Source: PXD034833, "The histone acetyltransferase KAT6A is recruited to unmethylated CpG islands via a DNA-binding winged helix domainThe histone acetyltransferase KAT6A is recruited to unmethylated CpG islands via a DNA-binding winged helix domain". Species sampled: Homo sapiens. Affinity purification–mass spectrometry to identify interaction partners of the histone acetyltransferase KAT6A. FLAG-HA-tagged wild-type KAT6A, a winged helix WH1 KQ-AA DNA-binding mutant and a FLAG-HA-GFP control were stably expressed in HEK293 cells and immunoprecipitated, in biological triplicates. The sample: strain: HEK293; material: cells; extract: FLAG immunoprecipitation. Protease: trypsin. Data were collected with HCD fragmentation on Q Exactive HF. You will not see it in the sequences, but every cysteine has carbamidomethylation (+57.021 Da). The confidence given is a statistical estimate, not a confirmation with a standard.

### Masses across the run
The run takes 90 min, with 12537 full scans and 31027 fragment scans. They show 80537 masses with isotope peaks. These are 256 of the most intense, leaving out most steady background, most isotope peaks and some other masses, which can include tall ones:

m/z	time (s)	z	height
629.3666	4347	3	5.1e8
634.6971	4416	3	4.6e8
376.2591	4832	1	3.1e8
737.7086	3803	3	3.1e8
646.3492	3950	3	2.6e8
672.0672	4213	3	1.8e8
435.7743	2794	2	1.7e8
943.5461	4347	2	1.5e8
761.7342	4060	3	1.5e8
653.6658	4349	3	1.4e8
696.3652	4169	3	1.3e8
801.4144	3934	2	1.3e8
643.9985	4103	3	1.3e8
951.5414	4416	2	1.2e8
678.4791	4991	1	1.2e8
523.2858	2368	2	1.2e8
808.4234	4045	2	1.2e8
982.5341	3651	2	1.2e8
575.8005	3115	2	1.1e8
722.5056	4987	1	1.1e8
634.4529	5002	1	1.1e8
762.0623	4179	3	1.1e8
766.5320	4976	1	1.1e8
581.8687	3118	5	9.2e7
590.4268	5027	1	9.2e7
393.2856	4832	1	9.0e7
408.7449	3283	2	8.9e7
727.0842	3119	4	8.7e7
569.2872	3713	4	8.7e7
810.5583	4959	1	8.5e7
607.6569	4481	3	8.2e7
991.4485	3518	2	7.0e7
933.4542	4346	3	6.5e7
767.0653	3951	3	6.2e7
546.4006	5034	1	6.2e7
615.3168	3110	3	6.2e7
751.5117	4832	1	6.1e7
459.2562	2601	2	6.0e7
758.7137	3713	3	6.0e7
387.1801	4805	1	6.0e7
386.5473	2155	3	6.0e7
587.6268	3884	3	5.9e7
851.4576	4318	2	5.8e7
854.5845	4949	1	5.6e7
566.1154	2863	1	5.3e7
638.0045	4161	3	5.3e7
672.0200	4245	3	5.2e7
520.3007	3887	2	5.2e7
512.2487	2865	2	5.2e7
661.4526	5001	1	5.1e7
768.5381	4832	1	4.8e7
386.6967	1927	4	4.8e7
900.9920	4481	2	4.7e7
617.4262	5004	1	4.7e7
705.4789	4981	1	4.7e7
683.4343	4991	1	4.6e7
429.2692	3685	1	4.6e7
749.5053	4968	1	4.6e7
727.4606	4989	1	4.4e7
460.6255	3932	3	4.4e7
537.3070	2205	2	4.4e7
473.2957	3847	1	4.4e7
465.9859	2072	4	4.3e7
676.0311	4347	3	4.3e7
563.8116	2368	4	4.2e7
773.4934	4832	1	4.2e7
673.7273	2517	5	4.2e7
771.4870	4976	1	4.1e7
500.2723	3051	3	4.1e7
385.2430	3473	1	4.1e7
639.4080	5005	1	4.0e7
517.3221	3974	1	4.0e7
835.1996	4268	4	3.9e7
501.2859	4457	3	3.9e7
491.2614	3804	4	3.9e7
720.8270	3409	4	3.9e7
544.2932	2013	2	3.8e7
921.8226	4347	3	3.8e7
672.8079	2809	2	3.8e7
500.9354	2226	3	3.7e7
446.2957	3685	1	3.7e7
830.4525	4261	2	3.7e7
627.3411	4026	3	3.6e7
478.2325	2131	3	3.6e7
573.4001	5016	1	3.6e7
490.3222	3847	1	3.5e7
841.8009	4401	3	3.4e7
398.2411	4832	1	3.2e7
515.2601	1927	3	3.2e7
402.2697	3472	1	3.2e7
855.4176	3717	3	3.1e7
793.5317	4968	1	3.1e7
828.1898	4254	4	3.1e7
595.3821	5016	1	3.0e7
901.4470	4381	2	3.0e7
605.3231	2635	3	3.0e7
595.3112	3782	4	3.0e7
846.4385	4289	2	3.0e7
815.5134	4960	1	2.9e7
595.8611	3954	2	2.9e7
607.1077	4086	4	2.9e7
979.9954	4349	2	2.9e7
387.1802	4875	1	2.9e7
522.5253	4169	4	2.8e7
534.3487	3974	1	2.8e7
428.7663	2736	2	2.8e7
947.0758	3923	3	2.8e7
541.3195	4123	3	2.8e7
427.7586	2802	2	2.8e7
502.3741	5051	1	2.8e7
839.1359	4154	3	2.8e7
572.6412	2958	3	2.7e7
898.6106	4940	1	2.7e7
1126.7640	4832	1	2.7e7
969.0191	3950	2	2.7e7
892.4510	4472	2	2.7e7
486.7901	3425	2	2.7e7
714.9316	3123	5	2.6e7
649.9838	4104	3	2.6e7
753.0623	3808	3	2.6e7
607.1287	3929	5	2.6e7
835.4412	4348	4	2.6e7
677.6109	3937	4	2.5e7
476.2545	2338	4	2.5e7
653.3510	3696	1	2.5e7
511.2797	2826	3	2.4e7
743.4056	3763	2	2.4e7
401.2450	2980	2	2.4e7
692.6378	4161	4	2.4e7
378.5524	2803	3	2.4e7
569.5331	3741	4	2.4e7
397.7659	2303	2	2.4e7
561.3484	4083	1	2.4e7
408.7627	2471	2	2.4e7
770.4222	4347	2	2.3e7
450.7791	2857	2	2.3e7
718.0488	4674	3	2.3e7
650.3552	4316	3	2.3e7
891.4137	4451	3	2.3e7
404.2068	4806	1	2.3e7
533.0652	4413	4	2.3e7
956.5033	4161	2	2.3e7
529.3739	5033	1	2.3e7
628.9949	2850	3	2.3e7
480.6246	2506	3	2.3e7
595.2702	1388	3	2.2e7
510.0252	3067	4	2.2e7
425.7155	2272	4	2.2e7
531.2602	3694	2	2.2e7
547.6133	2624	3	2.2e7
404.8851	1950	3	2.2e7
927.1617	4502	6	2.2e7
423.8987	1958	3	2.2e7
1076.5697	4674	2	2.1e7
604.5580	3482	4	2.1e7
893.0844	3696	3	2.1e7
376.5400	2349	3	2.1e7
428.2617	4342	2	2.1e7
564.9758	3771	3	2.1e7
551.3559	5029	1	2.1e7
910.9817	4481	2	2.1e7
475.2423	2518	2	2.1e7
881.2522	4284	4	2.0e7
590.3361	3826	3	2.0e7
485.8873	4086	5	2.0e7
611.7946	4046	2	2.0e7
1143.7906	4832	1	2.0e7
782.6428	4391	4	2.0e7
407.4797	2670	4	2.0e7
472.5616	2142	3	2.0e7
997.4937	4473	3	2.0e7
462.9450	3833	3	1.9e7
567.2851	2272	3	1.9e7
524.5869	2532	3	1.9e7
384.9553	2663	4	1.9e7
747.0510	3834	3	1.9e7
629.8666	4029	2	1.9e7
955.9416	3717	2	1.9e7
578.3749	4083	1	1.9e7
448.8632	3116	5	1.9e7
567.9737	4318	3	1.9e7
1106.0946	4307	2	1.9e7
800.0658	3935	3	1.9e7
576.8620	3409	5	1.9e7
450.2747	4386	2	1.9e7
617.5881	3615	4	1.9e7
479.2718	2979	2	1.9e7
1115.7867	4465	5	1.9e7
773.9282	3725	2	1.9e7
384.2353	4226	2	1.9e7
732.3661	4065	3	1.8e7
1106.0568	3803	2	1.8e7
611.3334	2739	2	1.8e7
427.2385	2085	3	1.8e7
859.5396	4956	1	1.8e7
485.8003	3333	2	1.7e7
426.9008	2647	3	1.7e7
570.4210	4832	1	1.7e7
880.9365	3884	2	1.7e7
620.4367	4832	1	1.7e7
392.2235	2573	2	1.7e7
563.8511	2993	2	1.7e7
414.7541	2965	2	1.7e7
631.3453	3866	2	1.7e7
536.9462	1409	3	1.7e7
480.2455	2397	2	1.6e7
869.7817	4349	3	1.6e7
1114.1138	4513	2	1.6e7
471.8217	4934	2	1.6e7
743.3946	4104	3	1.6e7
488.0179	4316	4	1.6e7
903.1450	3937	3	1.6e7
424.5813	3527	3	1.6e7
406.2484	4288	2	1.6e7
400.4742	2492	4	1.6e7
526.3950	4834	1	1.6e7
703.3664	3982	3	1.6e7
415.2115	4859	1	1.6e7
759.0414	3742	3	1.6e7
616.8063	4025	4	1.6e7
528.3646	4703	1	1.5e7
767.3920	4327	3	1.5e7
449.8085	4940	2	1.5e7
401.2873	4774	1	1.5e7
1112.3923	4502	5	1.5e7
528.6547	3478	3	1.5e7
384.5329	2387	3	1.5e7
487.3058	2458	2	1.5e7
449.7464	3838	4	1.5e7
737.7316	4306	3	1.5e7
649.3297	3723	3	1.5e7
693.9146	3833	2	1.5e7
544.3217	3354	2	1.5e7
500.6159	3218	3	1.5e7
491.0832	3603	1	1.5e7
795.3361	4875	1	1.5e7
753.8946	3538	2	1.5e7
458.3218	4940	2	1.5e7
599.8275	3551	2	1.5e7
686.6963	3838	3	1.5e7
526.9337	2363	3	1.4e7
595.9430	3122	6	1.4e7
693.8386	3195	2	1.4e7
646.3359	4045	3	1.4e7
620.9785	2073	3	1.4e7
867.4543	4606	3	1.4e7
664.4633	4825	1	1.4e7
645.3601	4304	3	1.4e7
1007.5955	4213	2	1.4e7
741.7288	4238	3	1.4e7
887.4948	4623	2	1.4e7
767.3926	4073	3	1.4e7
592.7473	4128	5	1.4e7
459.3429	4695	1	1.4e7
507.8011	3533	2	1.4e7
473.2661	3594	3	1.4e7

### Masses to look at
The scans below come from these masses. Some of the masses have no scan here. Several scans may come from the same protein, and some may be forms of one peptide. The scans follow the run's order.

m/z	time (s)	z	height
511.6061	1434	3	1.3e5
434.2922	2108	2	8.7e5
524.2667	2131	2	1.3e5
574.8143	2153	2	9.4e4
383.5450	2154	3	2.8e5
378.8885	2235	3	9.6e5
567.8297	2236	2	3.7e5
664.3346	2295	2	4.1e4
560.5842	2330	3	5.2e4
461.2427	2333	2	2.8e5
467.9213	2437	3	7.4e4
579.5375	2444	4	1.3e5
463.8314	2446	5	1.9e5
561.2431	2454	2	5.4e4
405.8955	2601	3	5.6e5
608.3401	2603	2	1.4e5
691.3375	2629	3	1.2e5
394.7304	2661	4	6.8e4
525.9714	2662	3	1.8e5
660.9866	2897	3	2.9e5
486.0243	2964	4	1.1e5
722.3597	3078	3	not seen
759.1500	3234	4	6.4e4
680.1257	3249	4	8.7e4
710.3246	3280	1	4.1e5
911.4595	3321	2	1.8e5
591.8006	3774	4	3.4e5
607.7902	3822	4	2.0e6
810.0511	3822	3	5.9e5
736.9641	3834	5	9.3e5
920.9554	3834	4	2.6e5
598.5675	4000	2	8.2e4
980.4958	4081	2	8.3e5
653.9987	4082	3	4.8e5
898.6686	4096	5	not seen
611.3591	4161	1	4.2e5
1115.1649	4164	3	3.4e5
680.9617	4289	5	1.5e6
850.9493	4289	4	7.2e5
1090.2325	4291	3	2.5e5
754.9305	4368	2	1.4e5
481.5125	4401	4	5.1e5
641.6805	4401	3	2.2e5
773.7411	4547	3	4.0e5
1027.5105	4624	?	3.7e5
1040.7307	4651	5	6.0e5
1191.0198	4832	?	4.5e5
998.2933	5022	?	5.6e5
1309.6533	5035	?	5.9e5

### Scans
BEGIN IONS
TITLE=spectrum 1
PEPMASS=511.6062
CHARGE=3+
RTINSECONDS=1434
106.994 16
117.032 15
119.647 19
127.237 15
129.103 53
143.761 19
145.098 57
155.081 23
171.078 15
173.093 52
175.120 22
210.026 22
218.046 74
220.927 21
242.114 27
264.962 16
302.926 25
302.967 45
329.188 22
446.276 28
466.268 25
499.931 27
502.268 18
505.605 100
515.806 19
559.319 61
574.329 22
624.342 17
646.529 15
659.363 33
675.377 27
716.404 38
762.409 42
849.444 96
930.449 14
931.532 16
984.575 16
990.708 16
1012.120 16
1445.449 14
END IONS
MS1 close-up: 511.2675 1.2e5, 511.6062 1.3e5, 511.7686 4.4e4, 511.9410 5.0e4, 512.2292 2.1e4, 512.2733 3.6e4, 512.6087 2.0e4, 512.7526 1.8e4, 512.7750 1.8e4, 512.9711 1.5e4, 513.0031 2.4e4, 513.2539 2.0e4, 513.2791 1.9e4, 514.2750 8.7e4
Matched peaks: {"175.120": "y1", "716.404": "y7", "931.532": "y9", "466.268": "y9(2+)", "515.806": "y10(2+)", "559.319": "y11(2+)", "659.363": "y13(2+)", "505.605": "precursor-H2O(3+)"}
Peptide candidates:
* QSAESVSKGGEKLGR: high
Source protein: Mitochondrial import inner membrane translocase subunit TIM44 (TIMM44, O43615)

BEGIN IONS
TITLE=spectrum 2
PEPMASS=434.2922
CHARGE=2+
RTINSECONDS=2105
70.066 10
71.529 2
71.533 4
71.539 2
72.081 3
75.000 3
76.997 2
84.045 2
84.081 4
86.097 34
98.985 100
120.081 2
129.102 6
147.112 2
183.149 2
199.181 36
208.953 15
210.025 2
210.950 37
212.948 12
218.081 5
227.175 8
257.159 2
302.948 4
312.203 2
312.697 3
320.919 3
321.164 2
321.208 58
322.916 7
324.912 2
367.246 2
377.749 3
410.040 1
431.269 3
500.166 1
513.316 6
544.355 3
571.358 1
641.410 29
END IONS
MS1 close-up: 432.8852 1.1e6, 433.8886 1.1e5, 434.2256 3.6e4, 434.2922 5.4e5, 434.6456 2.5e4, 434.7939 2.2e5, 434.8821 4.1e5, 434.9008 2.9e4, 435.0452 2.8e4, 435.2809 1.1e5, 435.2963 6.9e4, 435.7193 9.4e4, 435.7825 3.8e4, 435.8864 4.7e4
Matched peaks: {"147.112": "y1", "431.269": "y3", "544.355": "y4", "641.410": "y5", "321.208": "y5(2+)", "377.749": "y6(2+)", "227.175": "b2", "129.102": "y1-H2O", "257.159": "y2-H2O", "312.697": "y5-NH3(2+)", "199.181": "a2", "367.246": "internal-PLR", "70.066": "P immonium", "84.045": "Q-NH3 immonium", "84.081": "K-NH3 immonium", "86.097": "L/I immonium"}
Peptide candidates:
* LLPLRQK: low
* LIPLRQK: low
Leucine and isoleucine cannot be told apart here.
Source protein: Nuclear mitotic apparatus protein 1 (NUMA1, Q14980) (or a close relative)

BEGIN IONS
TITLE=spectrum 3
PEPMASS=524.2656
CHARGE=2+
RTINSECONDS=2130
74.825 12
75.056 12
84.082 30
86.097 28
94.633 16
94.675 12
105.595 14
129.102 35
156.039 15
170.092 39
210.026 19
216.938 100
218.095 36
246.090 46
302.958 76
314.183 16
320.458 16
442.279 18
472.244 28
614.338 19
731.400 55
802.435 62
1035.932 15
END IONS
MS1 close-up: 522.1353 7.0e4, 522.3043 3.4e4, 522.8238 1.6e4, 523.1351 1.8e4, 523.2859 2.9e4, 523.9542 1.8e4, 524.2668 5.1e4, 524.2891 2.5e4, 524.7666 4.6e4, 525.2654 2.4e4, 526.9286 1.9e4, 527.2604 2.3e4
Matched peaks: {"442.279": "y4", "731.400": "y7", "802.435": "y8", "246.090": "b2", "218.095": "a2"}
Peptide candidates:
* NMATSTPVAR: high
Source protein: Zinc finger protein 462 (ZNF462, Q96JM2)

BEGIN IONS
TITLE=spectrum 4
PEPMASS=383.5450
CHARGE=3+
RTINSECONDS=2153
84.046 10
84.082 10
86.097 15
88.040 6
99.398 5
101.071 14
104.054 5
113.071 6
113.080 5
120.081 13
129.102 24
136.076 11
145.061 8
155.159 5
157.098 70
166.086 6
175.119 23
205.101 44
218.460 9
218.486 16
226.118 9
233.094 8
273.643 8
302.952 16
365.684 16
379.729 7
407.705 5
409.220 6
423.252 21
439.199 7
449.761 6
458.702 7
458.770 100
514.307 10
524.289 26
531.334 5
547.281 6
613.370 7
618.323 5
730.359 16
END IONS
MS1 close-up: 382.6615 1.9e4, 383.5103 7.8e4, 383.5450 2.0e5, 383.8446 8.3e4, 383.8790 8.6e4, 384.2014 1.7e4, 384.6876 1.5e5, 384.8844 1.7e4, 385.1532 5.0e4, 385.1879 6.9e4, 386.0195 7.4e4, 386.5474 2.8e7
Matched peaks: {"175.119": "y1", "531.334": "y4", "379.729": "y6(2+)", "423.252": "y7(2+)", "458.770": "y8(2+)", "524.289": "y9(2+)", "233.094": "b2", "514.307": "y4-NH3", "613.370": "y5-NH3", "449.761": "y8-H2O(2+)", "205.101": "a2", "84.046": "Q-NH3 immonium", "86.097": "L/I immonium", "101.071": "Q immonium", "104.054": "M immonium"}
Peptide candidates:
* TMASQVSIRR: very high
Source protein: Large ribosomal subunit protein mL45 (MRPL45, Q9BRJ2)

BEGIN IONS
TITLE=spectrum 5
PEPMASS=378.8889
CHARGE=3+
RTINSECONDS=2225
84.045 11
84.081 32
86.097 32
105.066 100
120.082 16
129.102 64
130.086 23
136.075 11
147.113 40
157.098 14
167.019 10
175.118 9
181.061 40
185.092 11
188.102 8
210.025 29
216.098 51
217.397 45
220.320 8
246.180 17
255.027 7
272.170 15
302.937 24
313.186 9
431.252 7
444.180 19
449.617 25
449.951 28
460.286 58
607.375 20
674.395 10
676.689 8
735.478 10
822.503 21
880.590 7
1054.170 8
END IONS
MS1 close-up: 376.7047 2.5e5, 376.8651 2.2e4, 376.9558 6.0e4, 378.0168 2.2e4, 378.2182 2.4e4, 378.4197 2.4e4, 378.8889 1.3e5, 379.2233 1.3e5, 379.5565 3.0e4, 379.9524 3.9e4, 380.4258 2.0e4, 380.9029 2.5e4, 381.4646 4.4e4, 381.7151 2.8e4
Matched peaks: {"147.113": "y1", "246.180": "y2", "735.478": "y6", "822.503": "y7", "460.286": "y8(2+)", "216.098": "b2", "129.102": "y1-H2O", "130.086": "y1-NH3", "188.102": "a2", "313.186": "internal-PSK", "84.045": "Q-NH3 immonium", "84.081": "K-NH3 immonium", "86.097": "L/I immonium", "120.082": "F immonium"}
Peptide candidates:
* SQPSKTLFVK: very high
Source protein: Nucleolin (NCL, P19338)

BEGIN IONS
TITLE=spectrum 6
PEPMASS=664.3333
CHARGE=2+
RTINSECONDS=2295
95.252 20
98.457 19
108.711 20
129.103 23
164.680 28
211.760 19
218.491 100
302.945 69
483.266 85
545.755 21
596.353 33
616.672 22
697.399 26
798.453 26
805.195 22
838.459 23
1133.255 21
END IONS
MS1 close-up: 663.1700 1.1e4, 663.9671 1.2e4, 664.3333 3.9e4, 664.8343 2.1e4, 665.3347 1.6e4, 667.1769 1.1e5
Matched peaks: {"483.266": "y5", "596.353": "y6", "697.399": "y7", "798.453": "y8"}
Peptide candidates:
* AENQSTTLPGPGR: high
Source protein: Highly divergent homeobox (HDX, Q7Z353)

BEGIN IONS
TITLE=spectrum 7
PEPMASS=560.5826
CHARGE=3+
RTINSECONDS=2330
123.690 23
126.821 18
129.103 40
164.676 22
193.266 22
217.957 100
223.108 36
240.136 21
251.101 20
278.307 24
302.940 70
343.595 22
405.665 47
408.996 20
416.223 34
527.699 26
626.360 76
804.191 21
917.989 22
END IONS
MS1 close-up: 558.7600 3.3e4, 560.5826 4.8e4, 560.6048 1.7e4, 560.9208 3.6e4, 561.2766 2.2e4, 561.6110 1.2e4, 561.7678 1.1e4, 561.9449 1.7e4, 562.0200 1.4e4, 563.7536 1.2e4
Matched peaks: {"416.223": "y4", "626.360": "y6", "405.665": "b7(2+)", "527.699": "b9(2+)"}
Peptide candidates:
* HGSFHEDEDPIGSPR: low
Source protein: Msx2-interacting protein (SPEN, Q96T58), if the peptide is right

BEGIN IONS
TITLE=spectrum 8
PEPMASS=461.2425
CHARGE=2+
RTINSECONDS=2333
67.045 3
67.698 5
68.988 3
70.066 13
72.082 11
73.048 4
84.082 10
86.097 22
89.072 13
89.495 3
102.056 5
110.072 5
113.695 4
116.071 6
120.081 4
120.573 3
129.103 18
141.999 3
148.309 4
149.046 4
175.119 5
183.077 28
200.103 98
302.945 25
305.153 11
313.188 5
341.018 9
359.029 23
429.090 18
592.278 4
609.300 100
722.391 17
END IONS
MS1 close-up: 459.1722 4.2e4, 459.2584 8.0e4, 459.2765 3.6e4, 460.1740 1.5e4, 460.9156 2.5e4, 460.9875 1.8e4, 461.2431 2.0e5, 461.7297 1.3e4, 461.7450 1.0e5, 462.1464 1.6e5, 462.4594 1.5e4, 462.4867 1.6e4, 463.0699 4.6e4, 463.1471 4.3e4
Matched peaks: {"175.119": "y1", "609.300": "y5", "305.153": "y5(2+)", "722.391": "y6", "200.103": "b2", "313.188": "b3", "592.278": "y5-NH3", "183.077": "b2-NH3", "70.066": "P immonium", "86.097": "L/I immonium"}
Peptide candidates:
* AQIPSYSR: high
Source protein: Highly divergent homeobox (HDX, Q7Z353)

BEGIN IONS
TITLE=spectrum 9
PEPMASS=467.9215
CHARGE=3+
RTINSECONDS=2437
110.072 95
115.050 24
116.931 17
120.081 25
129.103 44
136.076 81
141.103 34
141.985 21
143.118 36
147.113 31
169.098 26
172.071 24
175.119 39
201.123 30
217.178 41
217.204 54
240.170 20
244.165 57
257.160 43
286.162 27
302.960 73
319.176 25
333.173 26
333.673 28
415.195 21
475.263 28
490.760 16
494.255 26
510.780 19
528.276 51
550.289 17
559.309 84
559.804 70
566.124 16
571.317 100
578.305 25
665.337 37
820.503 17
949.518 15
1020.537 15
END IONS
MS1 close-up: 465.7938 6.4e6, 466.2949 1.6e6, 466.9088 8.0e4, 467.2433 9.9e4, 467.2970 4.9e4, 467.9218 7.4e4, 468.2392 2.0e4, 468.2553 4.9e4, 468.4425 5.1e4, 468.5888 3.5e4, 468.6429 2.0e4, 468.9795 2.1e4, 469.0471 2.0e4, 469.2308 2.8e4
Matched peaks: {"147.113": "y1", "244.165": "y2", "949.518": "y8", "475.263": "y8(2+)", "1020.537": "y9", "510.780": "y9(2+)", "559.309": "y10(2+)", "115.050": "b2", "172.071": "b3", "129.103": "y1-H2O", "550.289": "y10-H2O(2+)", "120.081": "F immonium"}
Peptide candidates:
* GGGLPATFNKNTPK: very high
Source protein: Zinc finger protein 462 (ZNF462, Q96JM2)

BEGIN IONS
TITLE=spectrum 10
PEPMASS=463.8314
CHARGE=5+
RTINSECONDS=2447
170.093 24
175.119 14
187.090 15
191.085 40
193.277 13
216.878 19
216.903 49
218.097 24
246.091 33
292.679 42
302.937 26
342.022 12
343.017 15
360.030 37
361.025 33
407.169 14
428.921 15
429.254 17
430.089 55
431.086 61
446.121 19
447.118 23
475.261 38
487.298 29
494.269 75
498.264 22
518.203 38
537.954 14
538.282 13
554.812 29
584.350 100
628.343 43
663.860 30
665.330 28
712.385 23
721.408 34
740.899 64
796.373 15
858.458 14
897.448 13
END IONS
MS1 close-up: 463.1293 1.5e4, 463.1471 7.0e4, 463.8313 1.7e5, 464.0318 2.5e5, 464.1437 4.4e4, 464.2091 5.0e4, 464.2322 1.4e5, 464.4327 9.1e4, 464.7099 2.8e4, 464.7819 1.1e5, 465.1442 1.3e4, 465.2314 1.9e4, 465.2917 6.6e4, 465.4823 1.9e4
Matched peaks: {"175.119": "y1", "487.298": "y4", "584.350": "y5", "292.679": "y5(2+)", "721.408": "y6", "858.458": "y7", "498.264": "y8(2+)", "554.812": "y9(2+)", "628.343": "y10(2+)", "663.860": "y11(2+)", "712.385": "y12(2+)", "475.261": "y12(3+)", "740.899": "y13(2+)", "494.269": "y13(3+)", "537.954": "y14(3+)", "246.091": "b2", "518.203": "b5", "218.097": "a2"}
Peptide candidates:
* NMSGQVSMGPAFIHHHPPKSR: very high
Source protein: TGF-beta-activated kinase 1 and MAP3K7-binding protein 2 (TAB2, Q9NYJ8)

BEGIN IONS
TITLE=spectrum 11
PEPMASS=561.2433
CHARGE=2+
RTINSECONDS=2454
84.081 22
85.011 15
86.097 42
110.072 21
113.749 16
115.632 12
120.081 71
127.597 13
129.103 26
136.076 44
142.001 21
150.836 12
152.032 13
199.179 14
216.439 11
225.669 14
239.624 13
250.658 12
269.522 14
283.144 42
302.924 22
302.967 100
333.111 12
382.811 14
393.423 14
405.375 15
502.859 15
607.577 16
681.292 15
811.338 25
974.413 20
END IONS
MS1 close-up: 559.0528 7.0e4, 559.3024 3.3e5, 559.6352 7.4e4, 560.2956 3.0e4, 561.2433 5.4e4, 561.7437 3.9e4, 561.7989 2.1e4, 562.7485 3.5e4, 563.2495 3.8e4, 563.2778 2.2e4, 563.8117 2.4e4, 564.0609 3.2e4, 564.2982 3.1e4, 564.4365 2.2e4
Matched peaks: {"811.338": "y6", "974.413": "y7", "129.103": "y1-H2O", "283.144": "a2", "84.081": "K-NH3 immonium", "120.081": "F immonium", "136.076": "Y immonium"}
Peptide candidates:
* FYEDYQEK: moderate
Source protein: ATPase family gene 2 protein homolog A (AFG2A, Q8NB90), if the peptide is right

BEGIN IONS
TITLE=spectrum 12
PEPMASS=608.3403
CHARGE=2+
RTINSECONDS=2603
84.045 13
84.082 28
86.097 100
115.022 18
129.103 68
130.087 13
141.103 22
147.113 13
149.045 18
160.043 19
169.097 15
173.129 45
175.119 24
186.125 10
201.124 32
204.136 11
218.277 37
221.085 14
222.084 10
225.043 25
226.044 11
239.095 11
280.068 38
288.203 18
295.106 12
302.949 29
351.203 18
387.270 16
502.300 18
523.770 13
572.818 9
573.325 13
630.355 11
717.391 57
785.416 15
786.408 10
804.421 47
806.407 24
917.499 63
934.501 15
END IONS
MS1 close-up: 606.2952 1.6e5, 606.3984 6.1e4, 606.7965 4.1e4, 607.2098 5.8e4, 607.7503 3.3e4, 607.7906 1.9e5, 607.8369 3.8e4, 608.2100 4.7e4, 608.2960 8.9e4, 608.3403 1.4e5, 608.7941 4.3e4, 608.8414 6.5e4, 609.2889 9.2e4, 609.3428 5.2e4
Matched peaks: {"147.113": "y1", "204.136": "y2", "351.203": "y3", "806.407": "y8", "934.501": "y9", "572.818": "y11(2+)", "169.097": "b2", "129.103": "y1-H2O", "130.087": "y1-NH3", "186.125": "y2-H2O", "141.103": "a2", "84.082": "K-NH3 immonium", "86.097": "L/I immonium", "573.325": "y11(2+) isotope"}
Peptide candidates:
* APLKSVGPDFGK: very high
Source protein: DNA-dependent protein kinase catalytic subunit (PRKDC, P78527)

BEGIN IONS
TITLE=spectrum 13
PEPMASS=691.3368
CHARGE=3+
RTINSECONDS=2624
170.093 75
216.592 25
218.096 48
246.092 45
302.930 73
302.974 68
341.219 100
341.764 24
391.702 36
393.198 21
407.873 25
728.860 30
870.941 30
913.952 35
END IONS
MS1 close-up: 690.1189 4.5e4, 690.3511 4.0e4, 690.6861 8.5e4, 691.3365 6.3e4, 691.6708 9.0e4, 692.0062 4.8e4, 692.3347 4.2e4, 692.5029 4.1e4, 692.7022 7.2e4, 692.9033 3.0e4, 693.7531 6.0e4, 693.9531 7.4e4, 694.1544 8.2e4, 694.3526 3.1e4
Matched peaks: {"341.219": "y3", "913.952": "y17(2+)", "246.092": "b2", "218.096": "a2"}
Peptide candidates:
* NMSGQVSMGPAFIHHHPPK: low
Source protein: TGF-beta-activated kinase 1 and MAP3K7-binding protein 2 (TAB2, Q9NYJ8), if the peptide is right

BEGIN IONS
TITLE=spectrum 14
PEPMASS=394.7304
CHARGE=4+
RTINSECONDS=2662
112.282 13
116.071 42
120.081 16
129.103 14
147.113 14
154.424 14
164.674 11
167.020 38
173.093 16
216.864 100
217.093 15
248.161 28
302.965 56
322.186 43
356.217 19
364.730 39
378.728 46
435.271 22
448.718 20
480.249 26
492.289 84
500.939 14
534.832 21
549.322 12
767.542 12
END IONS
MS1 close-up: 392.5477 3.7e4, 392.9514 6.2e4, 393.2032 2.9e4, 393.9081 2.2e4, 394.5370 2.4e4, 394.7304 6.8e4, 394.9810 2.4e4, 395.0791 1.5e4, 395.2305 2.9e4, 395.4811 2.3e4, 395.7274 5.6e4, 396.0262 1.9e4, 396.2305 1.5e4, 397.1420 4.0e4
Matched peaks: {"147.113": "y1", "248.161": "y2", "480.249": "y4", "322.186": "b5(2+)", "378.728": "b6(2+)", "435.271": "b7(2+)", "492.289": "b8(2+)", "129.103": "y1-H2O", "116.071": "y2-NH3(2+)"}
Peptide candidates:
* RRTTQIINITMTK: very high
Source protein: Nuclear mitotic apparatus protein 1 (NUMA1, Q14980)

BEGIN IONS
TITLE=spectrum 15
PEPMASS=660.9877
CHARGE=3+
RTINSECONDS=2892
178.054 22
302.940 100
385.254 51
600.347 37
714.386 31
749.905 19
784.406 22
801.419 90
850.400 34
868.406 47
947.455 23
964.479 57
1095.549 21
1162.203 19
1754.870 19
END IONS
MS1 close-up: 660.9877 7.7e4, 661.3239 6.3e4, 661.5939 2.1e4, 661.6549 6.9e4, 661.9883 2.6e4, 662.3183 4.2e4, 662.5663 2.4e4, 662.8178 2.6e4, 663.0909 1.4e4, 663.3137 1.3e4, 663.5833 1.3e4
Matched peaks: {"385.254": "y3", "600.347": "y5", "714.386": "y6", "801.419": "y7", "964.479": "y8", "947.455": "y8-NH3", "868.406": "b9-H2O"}
Peptide candidates:
* TSLHTASSTMYSNTNPLR: high
Source protein: Highly divergent homeobox (HDX, Q7Z353)

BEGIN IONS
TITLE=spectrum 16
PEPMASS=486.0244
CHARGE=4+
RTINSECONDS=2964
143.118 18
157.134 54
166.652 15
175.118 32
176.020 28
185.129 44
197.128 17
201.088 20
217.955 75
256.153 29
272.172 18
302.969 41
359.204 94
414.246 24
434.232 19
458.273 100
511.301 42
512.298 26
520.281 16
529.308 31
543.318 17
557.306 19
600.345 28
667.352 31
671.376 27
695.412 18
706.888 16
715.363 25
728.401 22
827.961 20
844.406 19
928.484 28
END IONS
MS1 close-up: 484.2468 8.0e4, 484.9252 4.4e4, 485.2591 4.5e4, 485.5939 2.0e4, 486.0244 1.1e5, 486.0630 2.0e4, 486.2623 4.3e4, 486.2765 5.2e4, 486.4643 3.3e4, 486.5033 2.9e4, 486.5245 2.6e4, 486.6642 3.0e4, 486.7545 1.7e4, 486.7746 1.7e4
Matched peaks: {"175.118": "y1", "272.172": "y2", "359.204": "y3", "458.273": "y4", "529.308": "y5", "600.345": "y6", "715.363": "y7", "928.484": "y9", "185.129": "b2", "671.376": "b13(2+)", "706.888": "b14(2+)", "557.306": "b17(3+)", "511.301": "y5-H2O", "256.153": "y5-H2O(2+)", "520.281": "y10-NH3(2+)", "157.134": "a2"}
Peptide candidates:
* LAVDKSASLKNVDAAVSPR: very high
Source protein: Msx2-interacting protein (SPEN, Q96T58)

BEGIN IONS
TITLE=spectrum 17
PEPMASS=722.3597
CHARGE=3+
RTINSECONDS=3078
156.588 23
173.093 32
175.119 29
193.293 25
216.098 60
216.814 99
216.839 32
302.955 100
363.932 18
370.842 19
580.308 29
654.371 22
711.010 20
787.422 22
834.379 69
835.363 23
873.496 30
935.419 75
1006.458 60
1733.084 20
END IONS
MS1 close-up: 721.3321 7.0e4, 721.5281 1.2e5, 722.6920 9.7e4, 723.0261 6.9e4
Matched peaks: {"175.119": "y1", "834.379": "y7", "935.419": "y8", "1006.458": "y9", "216.098": "b2", "580.308": "b11(2+)"}
Peptide candidates:
* SQPKVYISANAATGDEQVMR: high
Source protein: TGF-beta-activated kinase 1 and MAP3K7-binding protein 2 (TAB2, Q9NYJ8)

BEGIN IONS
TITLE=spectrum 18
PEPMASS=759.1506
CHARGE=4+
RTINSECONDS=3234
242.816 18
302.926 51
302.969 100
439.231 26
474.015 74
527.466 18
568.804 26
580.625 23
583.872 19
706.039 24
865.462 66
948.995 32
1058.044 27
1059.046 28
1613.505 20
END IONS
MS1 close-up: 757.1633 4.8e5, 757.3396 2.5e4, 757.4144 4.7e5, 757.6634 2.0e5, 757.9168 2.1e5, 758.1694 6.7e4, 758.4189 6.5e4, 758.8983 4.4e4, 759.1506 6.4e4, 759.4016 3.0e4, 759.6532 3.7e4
Matched peaks: {"865.462": "y8", "568.804": "y11(2+)", "1058.044": "y21(2+)", "439.231": "b4", "948.995": "b19(2+)"}
Peptide candidates:
* SLTHPPTIAPEGSRPQGGLPSSKLDSGFAK isolated at M+1: low
Source protein: Probable helicase senataxin (SETX, Q7Z333), if the peptide is right

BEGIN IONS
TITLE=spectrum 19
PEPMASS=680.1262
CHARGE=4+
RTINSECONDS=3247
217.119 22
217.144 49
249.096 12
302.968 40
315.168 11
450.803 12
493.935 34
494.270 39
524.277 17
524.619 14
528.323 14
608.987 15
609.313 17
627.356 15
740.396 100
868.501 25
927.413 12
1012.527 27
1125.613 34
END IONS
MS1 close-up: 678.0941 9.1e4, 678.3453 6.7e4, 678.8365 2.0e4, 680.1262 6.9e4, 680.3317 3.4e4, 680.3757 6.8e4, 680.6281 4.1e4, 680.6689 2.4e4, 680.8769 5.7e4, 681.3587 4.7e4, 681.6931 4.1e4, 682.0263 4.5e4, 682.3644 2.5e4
Matched peaks: {"528.323": "y4", "868.501": "y7", "627.356": "y12(2+)", "740.396": "y14(2+)", "493.935": "y14(3+)", "1012.527": "b10", "1125.613": "b11", "494.270": "y14(3+) isotope"}
Peptide candidates:
* SVSLVKDEPGLLPEGGSALPKDQRPK: low
Source protein: NHS-like protein 2 (NHSL2, Q5HYW2), if the peptide is right

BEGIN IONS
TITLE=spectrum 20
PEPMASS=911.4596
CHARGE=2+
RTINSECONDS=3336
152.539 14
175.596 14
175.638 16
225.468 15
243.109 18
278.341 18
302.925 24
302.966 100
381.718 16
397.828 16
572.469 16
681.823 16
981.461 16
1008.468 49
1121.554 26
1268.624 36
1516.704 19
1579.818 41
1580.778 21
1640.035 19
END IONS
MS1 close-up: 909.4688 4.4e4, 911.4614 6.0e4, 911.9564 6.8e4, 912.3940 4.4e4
Matched peaks: {"1008.468": "y11", "1121.554": "y12", "1268.624": "y13", "1579.818": "y16", "243.109": "b2"}
Peptide candidates:
* NQPTLFISTNSGASAASR: low
Source protein: TGF-beta-activated kinase 1 and MAP3K7-binding protein 2 (TAB2, Q9NYJ8), if the peptide is right

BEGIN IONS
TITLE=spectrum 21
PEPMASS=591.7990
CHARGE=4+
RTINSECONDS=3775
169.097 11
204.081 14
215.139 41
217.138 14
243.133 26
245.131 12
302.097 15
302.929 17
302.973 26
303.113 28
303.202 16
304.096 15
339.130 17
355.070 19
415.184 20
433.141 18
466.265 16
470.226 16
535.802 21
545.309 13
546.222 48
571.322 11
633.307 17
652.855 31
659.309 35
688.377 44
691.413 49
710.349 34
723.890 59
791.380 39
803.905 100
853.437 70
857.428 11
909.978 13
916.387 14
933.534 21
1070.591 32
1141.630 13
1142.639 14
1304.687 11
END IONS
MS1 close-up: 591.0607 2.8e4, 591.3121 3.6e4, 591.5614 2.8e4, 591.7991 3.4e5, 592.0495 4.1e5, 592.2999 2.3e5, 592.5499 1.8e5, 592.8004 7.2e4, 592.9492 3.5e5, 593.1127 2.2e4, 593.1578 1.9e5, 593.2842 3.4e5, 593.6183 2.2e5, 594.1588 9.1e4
Matched peaks: {"303.202": "y3", "466.265": "y4", "691.413": "y6", "933.534": "y8", "1070.591": "y9", "535.802": "y9(2+)", "1141.630": "y10", "571.322": "y10(2+)", "1304.687": "y11", "652.855": "y11(2+)", "688.377": "y12(2+)", "723.890": "y13(2+)", "803.905": "y14(2+)", "853.437": "y15(2+)", "909.978": "y16(2+)", "243.133": "b2", "415.184": "b4", "546.222": "b5", "659.309": "b6", "215.139": "a2", "217.138": "internal-MI-CO", "245.131": "internal-MI", "302.097": "internal-EGD", "303.113": "internal-CAA", "304.096": "internal-GDM", "433.141": "internal-EGDM", "545.309": "internal-PKYGV", "1142.639": "y10 isotope"}
Peptide candidates:
* IEGDMIVCAAYAHELPKYGVK: very high
Source protein: Large ribosomal subunit protein uL18 (RPL5, P46777)

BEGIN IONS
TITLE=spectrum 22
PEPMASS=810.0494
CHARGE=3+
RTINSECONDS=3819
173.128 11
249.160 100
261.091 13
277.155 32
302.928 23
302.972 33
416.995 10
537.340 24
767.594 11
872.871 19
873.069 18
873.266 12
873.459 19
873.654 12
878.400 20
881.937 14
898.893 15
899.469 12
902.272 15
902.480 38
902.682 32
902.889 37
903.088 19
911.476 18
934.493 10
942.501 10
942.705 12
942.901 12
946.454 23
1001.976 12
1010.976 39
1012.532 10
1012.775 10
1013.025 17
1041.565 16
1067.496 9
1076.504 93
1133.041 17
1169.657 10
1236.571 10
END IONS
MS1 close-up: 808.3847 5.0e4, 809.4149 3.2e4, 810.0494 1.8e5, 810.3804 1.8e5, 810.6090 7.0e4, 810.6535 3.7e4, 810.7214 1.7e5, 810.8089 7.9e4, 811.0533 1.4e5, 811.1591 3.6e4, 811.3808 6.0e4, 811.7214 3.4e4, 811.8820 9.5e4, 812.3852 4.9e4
Matched peaks: {"1041.565": "y8", "1169.657": "y9", "881.937": "y14(2+)", "946.454": "y15(2+)", "1010.976": "y16(2+)", "1076.504": "y17(2+)", "1133.041": "y18(2+)", "277.155": "b2", "1001.976": "y16-H2O(2+)", "1067.496": "y17-H2O(2+)", "249.160": "a2", "261.091": "internal-ME"}
Peptide candidates:
* YLMEEDEDAYKKQFSQYIK: high
Source protein: Large ribosomal subunit protein uL18 (RPL5, P46777)

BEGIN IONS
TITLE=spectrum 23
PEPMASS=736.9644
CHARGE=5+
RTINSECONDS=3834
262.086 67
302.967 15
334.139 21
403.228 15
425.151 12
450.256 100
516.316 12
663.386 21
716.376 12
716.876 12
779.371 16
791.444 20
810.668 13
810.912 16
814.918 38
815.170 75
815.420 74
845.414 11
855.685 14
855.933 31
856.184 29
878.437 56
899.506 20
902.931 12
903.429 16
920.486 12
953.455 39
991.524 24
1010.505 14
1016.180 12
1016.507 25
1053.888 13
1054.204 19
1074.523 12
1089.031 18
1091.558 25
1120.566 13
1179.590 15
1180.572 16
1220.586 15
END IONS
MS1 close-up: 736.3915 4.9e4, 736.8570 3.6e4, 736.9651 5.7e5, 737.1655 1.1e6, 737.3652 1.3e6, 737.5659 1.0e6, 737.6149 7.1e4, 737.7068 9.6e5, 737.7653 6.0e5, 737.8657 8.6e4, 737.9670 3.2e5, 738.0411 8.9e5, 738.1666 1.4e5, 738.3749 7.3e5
Matched peaks: {"899.506": "y7", "450.256": "y7(2+)", "716.376": "y12(2+)", "845.414": "y14(2+)", "902.931": "y15(2+)", "953.455": "y16(2+)", "1089.031": "y19(2+)", "1016.180": "y27(3+)", "1053.888": "y28(3+)", "262.086": "b2", "425.151": "b3", "1180.572": "y21-NH3(2+)", "716.876": "y12(2+) isotope", "903.429": "y15(2+) isotope", "1016.507": "y27(3+) isotope"}
Peptide candidates:
* TCYPLESRPSLSLGTITDEEMKTGDPQETLRR: high
Source protein: Nuclear mitotic apparatus protein 1 (NUMA1, Q14980)
Looks chimeric with: LGEHNIDVLEGNEQFINAAK (3+), giving y4 403.228, y5 516.316, y6 663.386, b7 779.371, y7 791.444, b8 878.437, y8 920.486, b9 991.524, y10 1091.558, b10 1120.566, y11 1220.586

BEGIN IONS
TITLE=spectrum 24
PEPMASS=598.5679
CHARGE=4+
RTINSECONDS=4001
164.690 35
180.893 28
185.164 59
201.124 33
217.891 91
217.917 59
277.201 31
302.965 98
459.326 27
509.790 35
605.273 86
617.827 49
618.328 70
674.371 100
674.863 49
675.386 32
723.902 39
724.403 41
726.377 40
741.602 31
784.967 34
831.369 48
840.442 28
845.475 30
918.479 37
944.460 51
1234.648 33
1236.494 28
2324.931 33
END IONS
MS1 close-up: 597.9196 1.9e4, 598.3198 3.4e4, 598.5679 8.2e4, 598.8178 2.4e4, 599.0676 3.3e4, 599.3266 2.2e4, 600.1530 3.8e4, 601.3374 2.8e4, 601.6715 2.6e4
Matched peaks: {"509.790": "y8(2+)", "1234.648": "y10", "617.827": "y10(2+)", "674.371": "y11(2+)", "723.902": "y12(2+)", "605.273": "b6", "831.369": "b8", "944.460": "b9", "618.328": "y10(2+) isotope", "724.403": "y12(2+) isotope"}
Peptide candidates:
* MPGGYVPEIVISEMDIKQQKK isolated at M+1: high
Source protein: UDP-N-acetylglucosamine transferase subunit ALG13 (ALG13, Q9NP73)

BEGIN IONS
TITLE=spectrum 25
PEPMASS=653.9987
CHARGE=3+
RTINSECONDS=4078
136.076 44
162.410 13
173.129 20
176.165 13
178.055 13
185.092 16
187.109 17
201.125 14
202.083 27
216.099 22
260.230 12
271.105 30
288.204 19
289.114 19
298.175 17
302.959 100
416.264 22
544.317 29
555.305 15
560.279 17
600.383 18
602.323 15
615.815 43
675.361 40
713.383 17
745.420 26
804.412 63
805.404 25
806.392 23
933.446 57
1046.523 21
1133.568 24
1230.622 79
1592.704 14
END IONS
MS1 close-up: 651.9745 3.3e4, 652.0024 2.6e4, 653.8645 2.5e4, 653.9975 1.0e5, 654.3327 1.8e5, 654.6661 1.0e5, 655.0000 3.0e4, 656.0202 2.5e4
Matched peaks: {"288.204": "y2", "416.264": "y3", "544.317": "y4", "675.361": "y5", "804.412": "y6", "933.446": "y7", "1046.523": "y8", "1133.568": "y9", "1230.622": "y10", "615.815": "y10(2+)", "202.083": "b2", "289.114": "b3", "271.105": "b3-H2O", "173.129": "internal-SI-CO", "185.092": "internal-PS", "201.125": "internal-SI", "216.099": "internal-SQ", "298.175": "internal-IPS"}
Peptide candidates:
* SNSISQIPSLEEMQQLR: very high
Source protein: TGF-beta-activated kinase 1 and MAP3K7-binding protein 2 (TAB2, Q9NYJ8)

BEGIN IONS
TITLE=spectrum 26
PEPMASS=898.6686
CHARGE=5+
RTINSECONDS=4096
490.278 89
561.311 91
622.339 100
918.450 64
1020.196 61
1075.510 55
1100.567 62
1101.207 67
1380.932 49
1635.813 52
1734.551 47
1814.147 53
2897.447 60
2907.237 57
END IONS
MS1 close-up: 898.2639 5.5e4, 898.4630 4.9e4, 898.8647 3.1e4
Matched peaks: {"490.278": "y4", "561.311": "y5", "918.450": "y8", "1075.510": "b10", "1100.567": "b29(3+)", "2897.447": "y25-NH3"}
Peptide candidates:
* ISTDKETNEGVLSVVKPLNYEENRQVNLEIGVNNEAPFAR isolated at M+3: low
Source protein: Desmocollin-3 (DSC3, Q14574), a common contaminant, if the peptide is right

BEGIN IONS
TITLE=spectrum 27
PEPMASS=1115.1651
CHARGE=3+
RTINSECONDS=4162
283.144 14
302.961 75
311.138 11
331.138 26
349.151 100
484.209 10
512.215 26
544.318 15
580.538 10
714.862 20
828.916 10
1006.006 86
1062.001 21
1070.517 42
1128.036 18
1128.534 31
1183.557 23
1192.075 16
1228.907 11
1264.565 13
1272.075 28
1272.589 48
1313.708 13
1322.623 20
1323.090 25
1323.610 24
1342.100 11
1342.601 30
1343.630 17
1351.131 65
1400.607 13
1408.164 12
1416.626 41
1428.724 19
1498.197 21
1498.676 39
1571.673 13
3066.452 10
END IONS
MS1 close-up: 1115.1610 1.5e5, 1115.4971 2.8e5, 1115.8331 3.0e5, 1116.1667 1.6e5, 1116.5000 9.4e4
Matched peaks: {"544.318": "y4", "1313.708": "y10", "1428.724": "y11", "714.862": "y11(2+)", "828.916": "y13(2+)", "1006.006": "y16(2+)", "1070.517": "y17(2+)", "1128.036": "y18(2+)", "1192.075": "y19(2+)", "1272.075": "y20(2+)", "1322.623": "y21(2+)", "1351.131": "y22(2+)", "1416.626": "y23(2+)", "1498.197": "y24(2+)", "1571.673": "y25(2+)", "349.151": "b3", "512.215": "b4", "1400.607": "b23(2+)", "1062.001": "y17-NH3(2+)", "1183.557": "y19-NH3(2+)", "1342.100": "y22-H2O(2+)", "1342.601": "y22-NH3(2+)", "331.138": "b3-H2O", "283.144": "internal-FY-CO", "311.138": "internal-FY", "1128.534": "y18(2+) isotope"}
Peptide candidates:
* NSFYMGTCQDEPEQLDDWNRIAELQQR: very high
Source protein: Nuclear mitotic apparatus protein 1 (NUMA1, Q14980)

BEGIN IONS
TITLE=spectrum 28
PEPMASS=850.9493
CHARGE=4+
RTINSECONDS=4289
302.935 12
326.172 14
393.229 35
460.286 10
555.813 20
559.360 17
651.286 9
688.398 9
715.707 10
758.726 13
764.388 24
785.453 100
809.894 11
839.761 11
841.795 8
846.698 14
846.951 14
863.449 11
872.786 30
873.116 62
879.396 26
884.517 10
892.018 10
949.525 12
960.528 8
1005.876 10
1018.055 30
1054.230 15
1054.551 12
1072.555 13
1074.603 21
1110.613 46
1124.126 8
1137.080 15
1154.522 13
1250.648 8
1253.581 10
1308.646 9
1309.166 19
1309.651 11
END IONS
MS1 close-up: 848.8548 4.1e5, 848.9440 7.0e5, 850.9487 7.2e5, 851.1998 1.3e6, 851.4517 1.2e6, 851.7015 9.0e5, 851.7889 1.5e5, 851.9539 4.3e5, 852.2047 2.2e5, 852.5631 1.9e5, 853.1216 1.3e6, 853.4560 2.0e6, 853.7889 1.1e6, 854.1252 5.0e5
Matched peaks: {"460.286": "y4", "559.360": "y5", "688.398": "y6", "785.453": "y7", "393.229": "y7(2+)", "884.517": "y8", "1110.613": "y10", "555.813": "y10(2+)", "892.018": "y15(2+)", "949.525": "y16(2+)", "1018.055": "y17(2+)", "1074.603": "y18(2+)", "1124.126": "y19(2+)", "1005.876": "y25(3+)", "651.286": "b6", "879.396": "b8", "1154.522": "b10", "1253.581": "b11", "809.894": "b14(2+)", "1072.555": "b18(2+)", "764.388": "b19(3+)", "839.761": "b21(3+)", "1308.646": "b22(2+)", "872.786": "b22(3+)", "1137.080": "b19-H2O(2+)", "846.698": "precursor-NH3(4+)", "326.172": "internal-PEV", "846.951": "precursor-NH3(4+) isotope", "873.116": "b22(3+) isotope"}
Peptide candidates:
* [Acetyl]-AQGSHQIDFQVLHDLRQKFPEVPEVVVSR: very high
Source protein: TGF-beta-activated kinase 1 and MAP3K7-binding protein 2 (TAB2, Q9NYJ8)

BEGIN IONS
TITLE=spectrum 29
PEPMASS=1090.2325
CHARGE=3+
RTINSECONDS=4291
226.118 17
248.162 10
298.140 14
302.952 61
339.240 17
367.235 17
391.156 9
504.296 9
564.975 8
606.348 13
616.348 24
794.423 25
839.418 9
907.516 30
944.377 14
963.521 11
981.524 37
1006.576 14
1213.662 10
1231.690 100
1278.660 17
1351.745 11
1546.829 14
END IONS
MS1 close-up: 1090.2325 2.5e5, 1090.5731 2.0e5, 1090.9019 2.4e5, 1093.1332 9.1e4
Matched peaks: {"248.162": "y2", "606.348": "y6", "794.423": "y8", "907.516": "y9", "1006.576": "y10", "1231.690": "y12", "616.348": "y12(2+)", "1546.829": "y15", "367.235": "b4", "981.524": "b10", "1278.660": "b13", "1213.662": "y12-H2O", "963.521": "b10-H2O", "339.240": "a4", "226.118": "internal-PQ", "298.140": "internal-EPA"}
Peptide candidates:
* LGPVPSSTIEPAEAQSASSDLPQVLSTSTGLTK: high
Source protein: a variant or close relative of RNA-binding protein 26 (RBM26, Q5T8P6)

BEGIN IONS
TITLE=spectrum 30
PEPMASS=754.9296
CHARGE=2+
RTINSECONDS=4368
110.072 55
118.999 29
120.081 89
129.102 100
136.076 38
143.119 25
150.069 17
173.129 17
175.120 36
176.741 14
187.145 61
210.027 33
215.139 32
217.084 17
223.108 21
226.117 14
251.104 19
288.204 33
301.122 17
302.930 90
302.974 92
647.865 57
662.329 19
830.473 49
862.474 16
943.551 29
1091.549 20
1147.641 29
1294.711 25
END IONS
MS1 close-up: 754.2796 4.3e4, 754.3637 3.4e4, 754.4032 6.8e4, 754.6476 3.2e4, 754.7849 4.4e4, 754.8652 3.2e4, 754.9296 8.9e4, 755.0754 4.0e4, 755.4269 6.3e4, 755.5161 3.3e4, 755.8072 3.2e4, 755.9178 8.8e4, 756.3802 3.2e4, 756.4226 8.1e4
Matched peaks: {"175.120": "y1", "288.204": "y2", "830.473": "y7", "943.551": "y8", "1147.641": "y10", "1294.711": "y11", "647.865": "y11(2+)", "215.139": "b2", "187.145": "a2", "120.081": "F immonium"}
Peptide candidates:
* TLFGFLGKIDELR: very high
Source protein: Serine/arginine-rich splicing factor 11 (SRSF11, Q05519)

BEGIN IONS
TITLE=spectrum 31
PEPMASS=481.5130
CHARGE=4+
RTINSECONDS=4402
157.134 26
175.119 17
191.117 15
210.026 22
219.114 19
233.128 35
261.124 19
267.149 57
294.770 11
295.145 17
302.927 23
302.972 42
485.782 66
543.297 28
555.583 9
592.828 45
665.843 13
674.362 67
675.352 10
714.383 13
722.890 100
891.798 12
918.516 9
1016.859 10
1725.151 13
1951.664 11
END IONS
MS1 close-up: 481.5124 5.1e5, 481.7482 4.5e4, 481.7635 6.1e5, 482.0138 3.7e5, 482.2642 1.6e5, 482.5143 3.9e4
Matched peaks: {"175.119": "y1", "485.782": "y7(2+)", "543.297": "y8(2+)", "592.828": "y9(2+)", "674.362": "y10(2+)", "722.890": "y11(2+)", "295.145": "b2", "665.843": "y10-NH3(2+)", "714.383": "y11-NH3(2+)", "267.149": "a2", "191.117": "internal-FA-CO", "219.114": "internal-FA", "233.128": "internal-PY-CO", "261.124": "internal-PY"}
Peptide candidates:
* FFALPYVDHFLRLER: very high
Source protein: Large ribosomal subunit protein uL29m (MRPL47, Q9HD33)

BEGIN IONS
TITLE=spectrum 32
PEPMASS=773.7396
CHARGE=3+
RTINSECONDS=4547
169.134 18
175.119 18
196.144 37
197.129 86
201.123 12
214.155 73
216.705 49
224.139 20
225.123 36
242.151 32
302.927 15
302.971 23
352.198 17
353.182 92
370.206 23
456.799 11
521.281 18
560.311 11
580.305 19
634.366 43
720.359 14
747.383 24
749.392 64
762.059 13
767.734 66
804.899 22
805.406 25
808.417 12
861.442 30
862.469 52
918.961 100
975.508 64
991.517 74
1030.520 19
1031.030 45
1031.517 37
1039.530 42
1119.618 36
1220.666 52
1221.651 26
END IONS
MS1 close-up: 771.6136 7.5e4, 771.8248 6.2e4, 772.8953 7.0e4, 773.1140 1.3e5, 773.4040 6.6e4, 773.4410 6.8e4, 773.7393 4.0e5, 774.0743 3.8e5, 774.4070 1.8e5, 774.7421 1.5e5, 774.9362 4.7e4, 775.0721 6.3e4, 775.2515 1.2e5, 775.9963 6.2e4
Matched peaks: {"175.119": "y1", "521.281": "y4", "634.366": "y5", "749.392": "y6", "862.469": "y7", "991.517": "y8", "1119.618": "y9", "560.311": "y9(2+)", "1220.666": "y10", "747.383": "y12(2+)", "804.899": "y13(2+)", "861.442": "y14(2+)", "918.961": "y15(2+)", "975.508": "y16(2+)", "1039.530": "y17(2+)", "242.151": "b2", "370.206": "b3", "1030.520": "y17-H2O(2+)", "1031.030": "y17-NH3(2+)", "224.139": "b2-H2O", "225.123": "b2-NH3", "352.198": "b3-H2O", "353.182": "b3-NH3", "580.305": "b5-H2O", "808.417": "b7-H2O", "720.359": "b12-H2O(2+)", "214.155": "a2", "767.734": "precursor-H2O(3+)", "805.406": "y13(2+) isotope"}
Peptide candidates:
* QLQIDIDCLTKEIDLFQAR: very high
Source protein: TGF-beta-activated kinase 1 and MAP3K7-binding protein 2 (TAB2, Q9NYJ8)

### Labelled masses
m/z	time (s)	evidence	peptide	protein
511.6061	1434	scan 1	QSAESVSKGGEKLGR	TIMM44
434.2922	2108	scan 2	LLPLRQK (I or L uncertain)	NUMA1 (or a close relative)
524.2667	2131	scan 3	NMATSTPVAR	ZNF462
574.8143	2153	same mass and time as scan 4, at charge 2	TMASQVSIRR	MRPL45
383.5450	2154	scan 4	TMASQVSIRR	MRPL45
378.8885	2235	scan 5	SQPSKTLFVK	NCL
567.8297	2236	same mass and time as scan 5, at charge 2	SQPSKTLFVK	NCL
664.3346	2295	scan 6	AENQSTTLPGPGR	HDX
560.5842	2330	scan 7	HGSFHEDEDPIGSPR (uncertain)	SPEN, if the peptide is right
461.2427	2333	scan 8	AQIPSYSR	HDX
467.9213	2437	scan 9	GGGLPATFNKNTPK	ZNF462
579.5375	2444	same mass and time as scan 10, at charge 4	NMSGQVSMGPAFIHHHPPKSR	TAB2
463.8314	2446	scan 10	NMSGQVSMGPAFIHHHPPKSR	TAB2
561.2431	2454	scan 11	FYEDYQEK (uncertain)	AFG2A, if the peptide is right
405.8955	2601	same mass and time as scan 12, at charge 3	APLKSVGPDFGK	PRKDC
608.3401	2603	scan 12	APLKSVGPDFGK	PRKDC
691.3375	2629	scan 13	NMSGQVSMGPAFIHHHPPK (uncertain)	TAB2, if the peptide is right
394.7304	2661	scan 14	RRTTQIINITMTK	NUMA1
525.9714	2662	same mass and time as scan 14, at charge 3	RRTTQIINITMTK	NUMA1
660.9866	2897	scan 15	TSLHTASSTMYSNTNPLR	HDX
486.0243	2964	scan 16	LAVDKSASLKNVDAAVSPR	SPEN
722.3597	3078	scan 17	SQPKVYISANAATGDEQVMR	TAB2
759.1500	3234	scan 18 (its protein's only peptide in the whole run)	SLTHPPTIAPEGSRPQGGLPSSKLDSGFAK isolated at M+1 (uncertain)	SETX, if the peptide is right (rests on one peptide)
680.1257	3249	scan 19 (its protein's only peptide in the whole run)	SVSLVKDEPGLLPEGGSALPKDQRPK (uncertain)	NHSL2, if the peptide is right (rests on one peptide)
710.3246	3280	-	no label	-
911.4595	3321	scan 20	NQPTLFISTNSGASAASR (uncertain)	TAB2, if the peptide is right
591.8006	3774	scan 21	IEGDMIVCAAYAHELPKYGVK	RPL5
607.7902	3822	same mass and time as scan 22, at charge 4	YLMEEDEDAYKKQFSQYIK	RPL5
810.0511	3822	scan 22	YLMEEDEDAYKKQFSQYIK	RPL5
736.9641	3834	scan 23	TCYPLESRPSLSLGTITDEEMKTGDPQETLRR	NUMA1
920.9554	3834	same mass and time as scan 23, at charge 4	TCYPLESRPSLSLGTITDEEMKTGDPQETLRR	NUMA1
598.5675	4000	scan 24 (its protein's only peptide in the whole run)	MPGGYVPEIVISEMDIKQQKK isolated at M+1	ALG13 (rests on one peptide)
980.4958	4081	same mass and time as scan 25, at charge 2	SNSISQIPSLEEMQQLR	TAB2
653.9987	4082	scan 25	SNSISQIPSLEEMQQLR	TAB2
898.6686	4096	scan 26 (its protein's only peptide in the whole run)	ISTDKETNEGVLSVVKPLNYEENRQVNLEIGVNNEAPFAR isolated at M+3 (uncertain)	DSC3, a contaminant, if the peptide is right (rests on one peptide)
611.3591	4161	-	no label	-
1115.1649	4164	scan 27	NSFYMGTCQDEPEQLDDWNRIAELQQR	NUMA1
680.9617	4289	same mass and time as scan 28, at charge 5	[Acetyl]-AQGSHQIDFQVLHDLRQKFPEVPEVVVSR	TAB2
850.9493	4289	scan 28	[Acetyl]-AQGSHQIDFQVLHDLRQKFPEVPEVVVSR	TAB2
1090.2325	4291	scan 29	LGPVPSSTIEPAEAQSASSDLPQVLSTSTGLTK	a variant or close relative of RBM26
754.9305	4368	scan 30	TLFGFLGKIDELR	SRSF11
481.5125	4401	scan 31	FFALPYVDHFLRLER	MRPL47
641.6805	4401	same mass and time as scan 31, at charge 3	FFALPYVDHFLRLER	MRPL47
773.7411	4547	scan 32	QLQIDIDCLTKEIDLFQAR	TAB2
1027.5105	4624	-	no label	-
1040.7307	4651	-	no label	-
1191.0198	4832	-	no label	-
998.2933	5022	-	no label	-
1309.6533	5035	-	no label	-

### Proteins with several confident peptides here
- Scans 2, 14, 23 and 27: 4 peptides of Nuclear mitotic apparatus protein 1 (NUMA1, Q14980). These scans cover residues 1409-1415, 1809-1821, 1900-1926 and 1936-1967 of its 2115 residues. 1 of the peptides could also come from a close relative.
- Scans 3 and 9: 2 peptides of Zinc finger protein 462 (ZNF462, Q96JM2). These scans cover residues 987-1010 of its 2506 residues.
- Scans 6, 8 and 15: 3 peptides of Highly divergent homeobox (HDX, Q7Z353). These scans cover residues 318-325, 335-347 and 377-394 of its 690 residues.
- Scans 10, 17, 25, 28 and 32: 5 peptides of TGF-beta-activated kinase 1 and MAP3K7-binding protein 2 (TAB2, Q9NYJ8). These scans cover residues 2-30, 383-402, 421-441, 580-596 and 601-619 of its 693 residues. Scans 13 and 20 may belong here too.
- Scans 21 and 22: 2 peptides of Large ribosomal subunit protein uL18 (RPL5, P46777). These scans cover residues 69-89 and 210-228 of its 297 residues.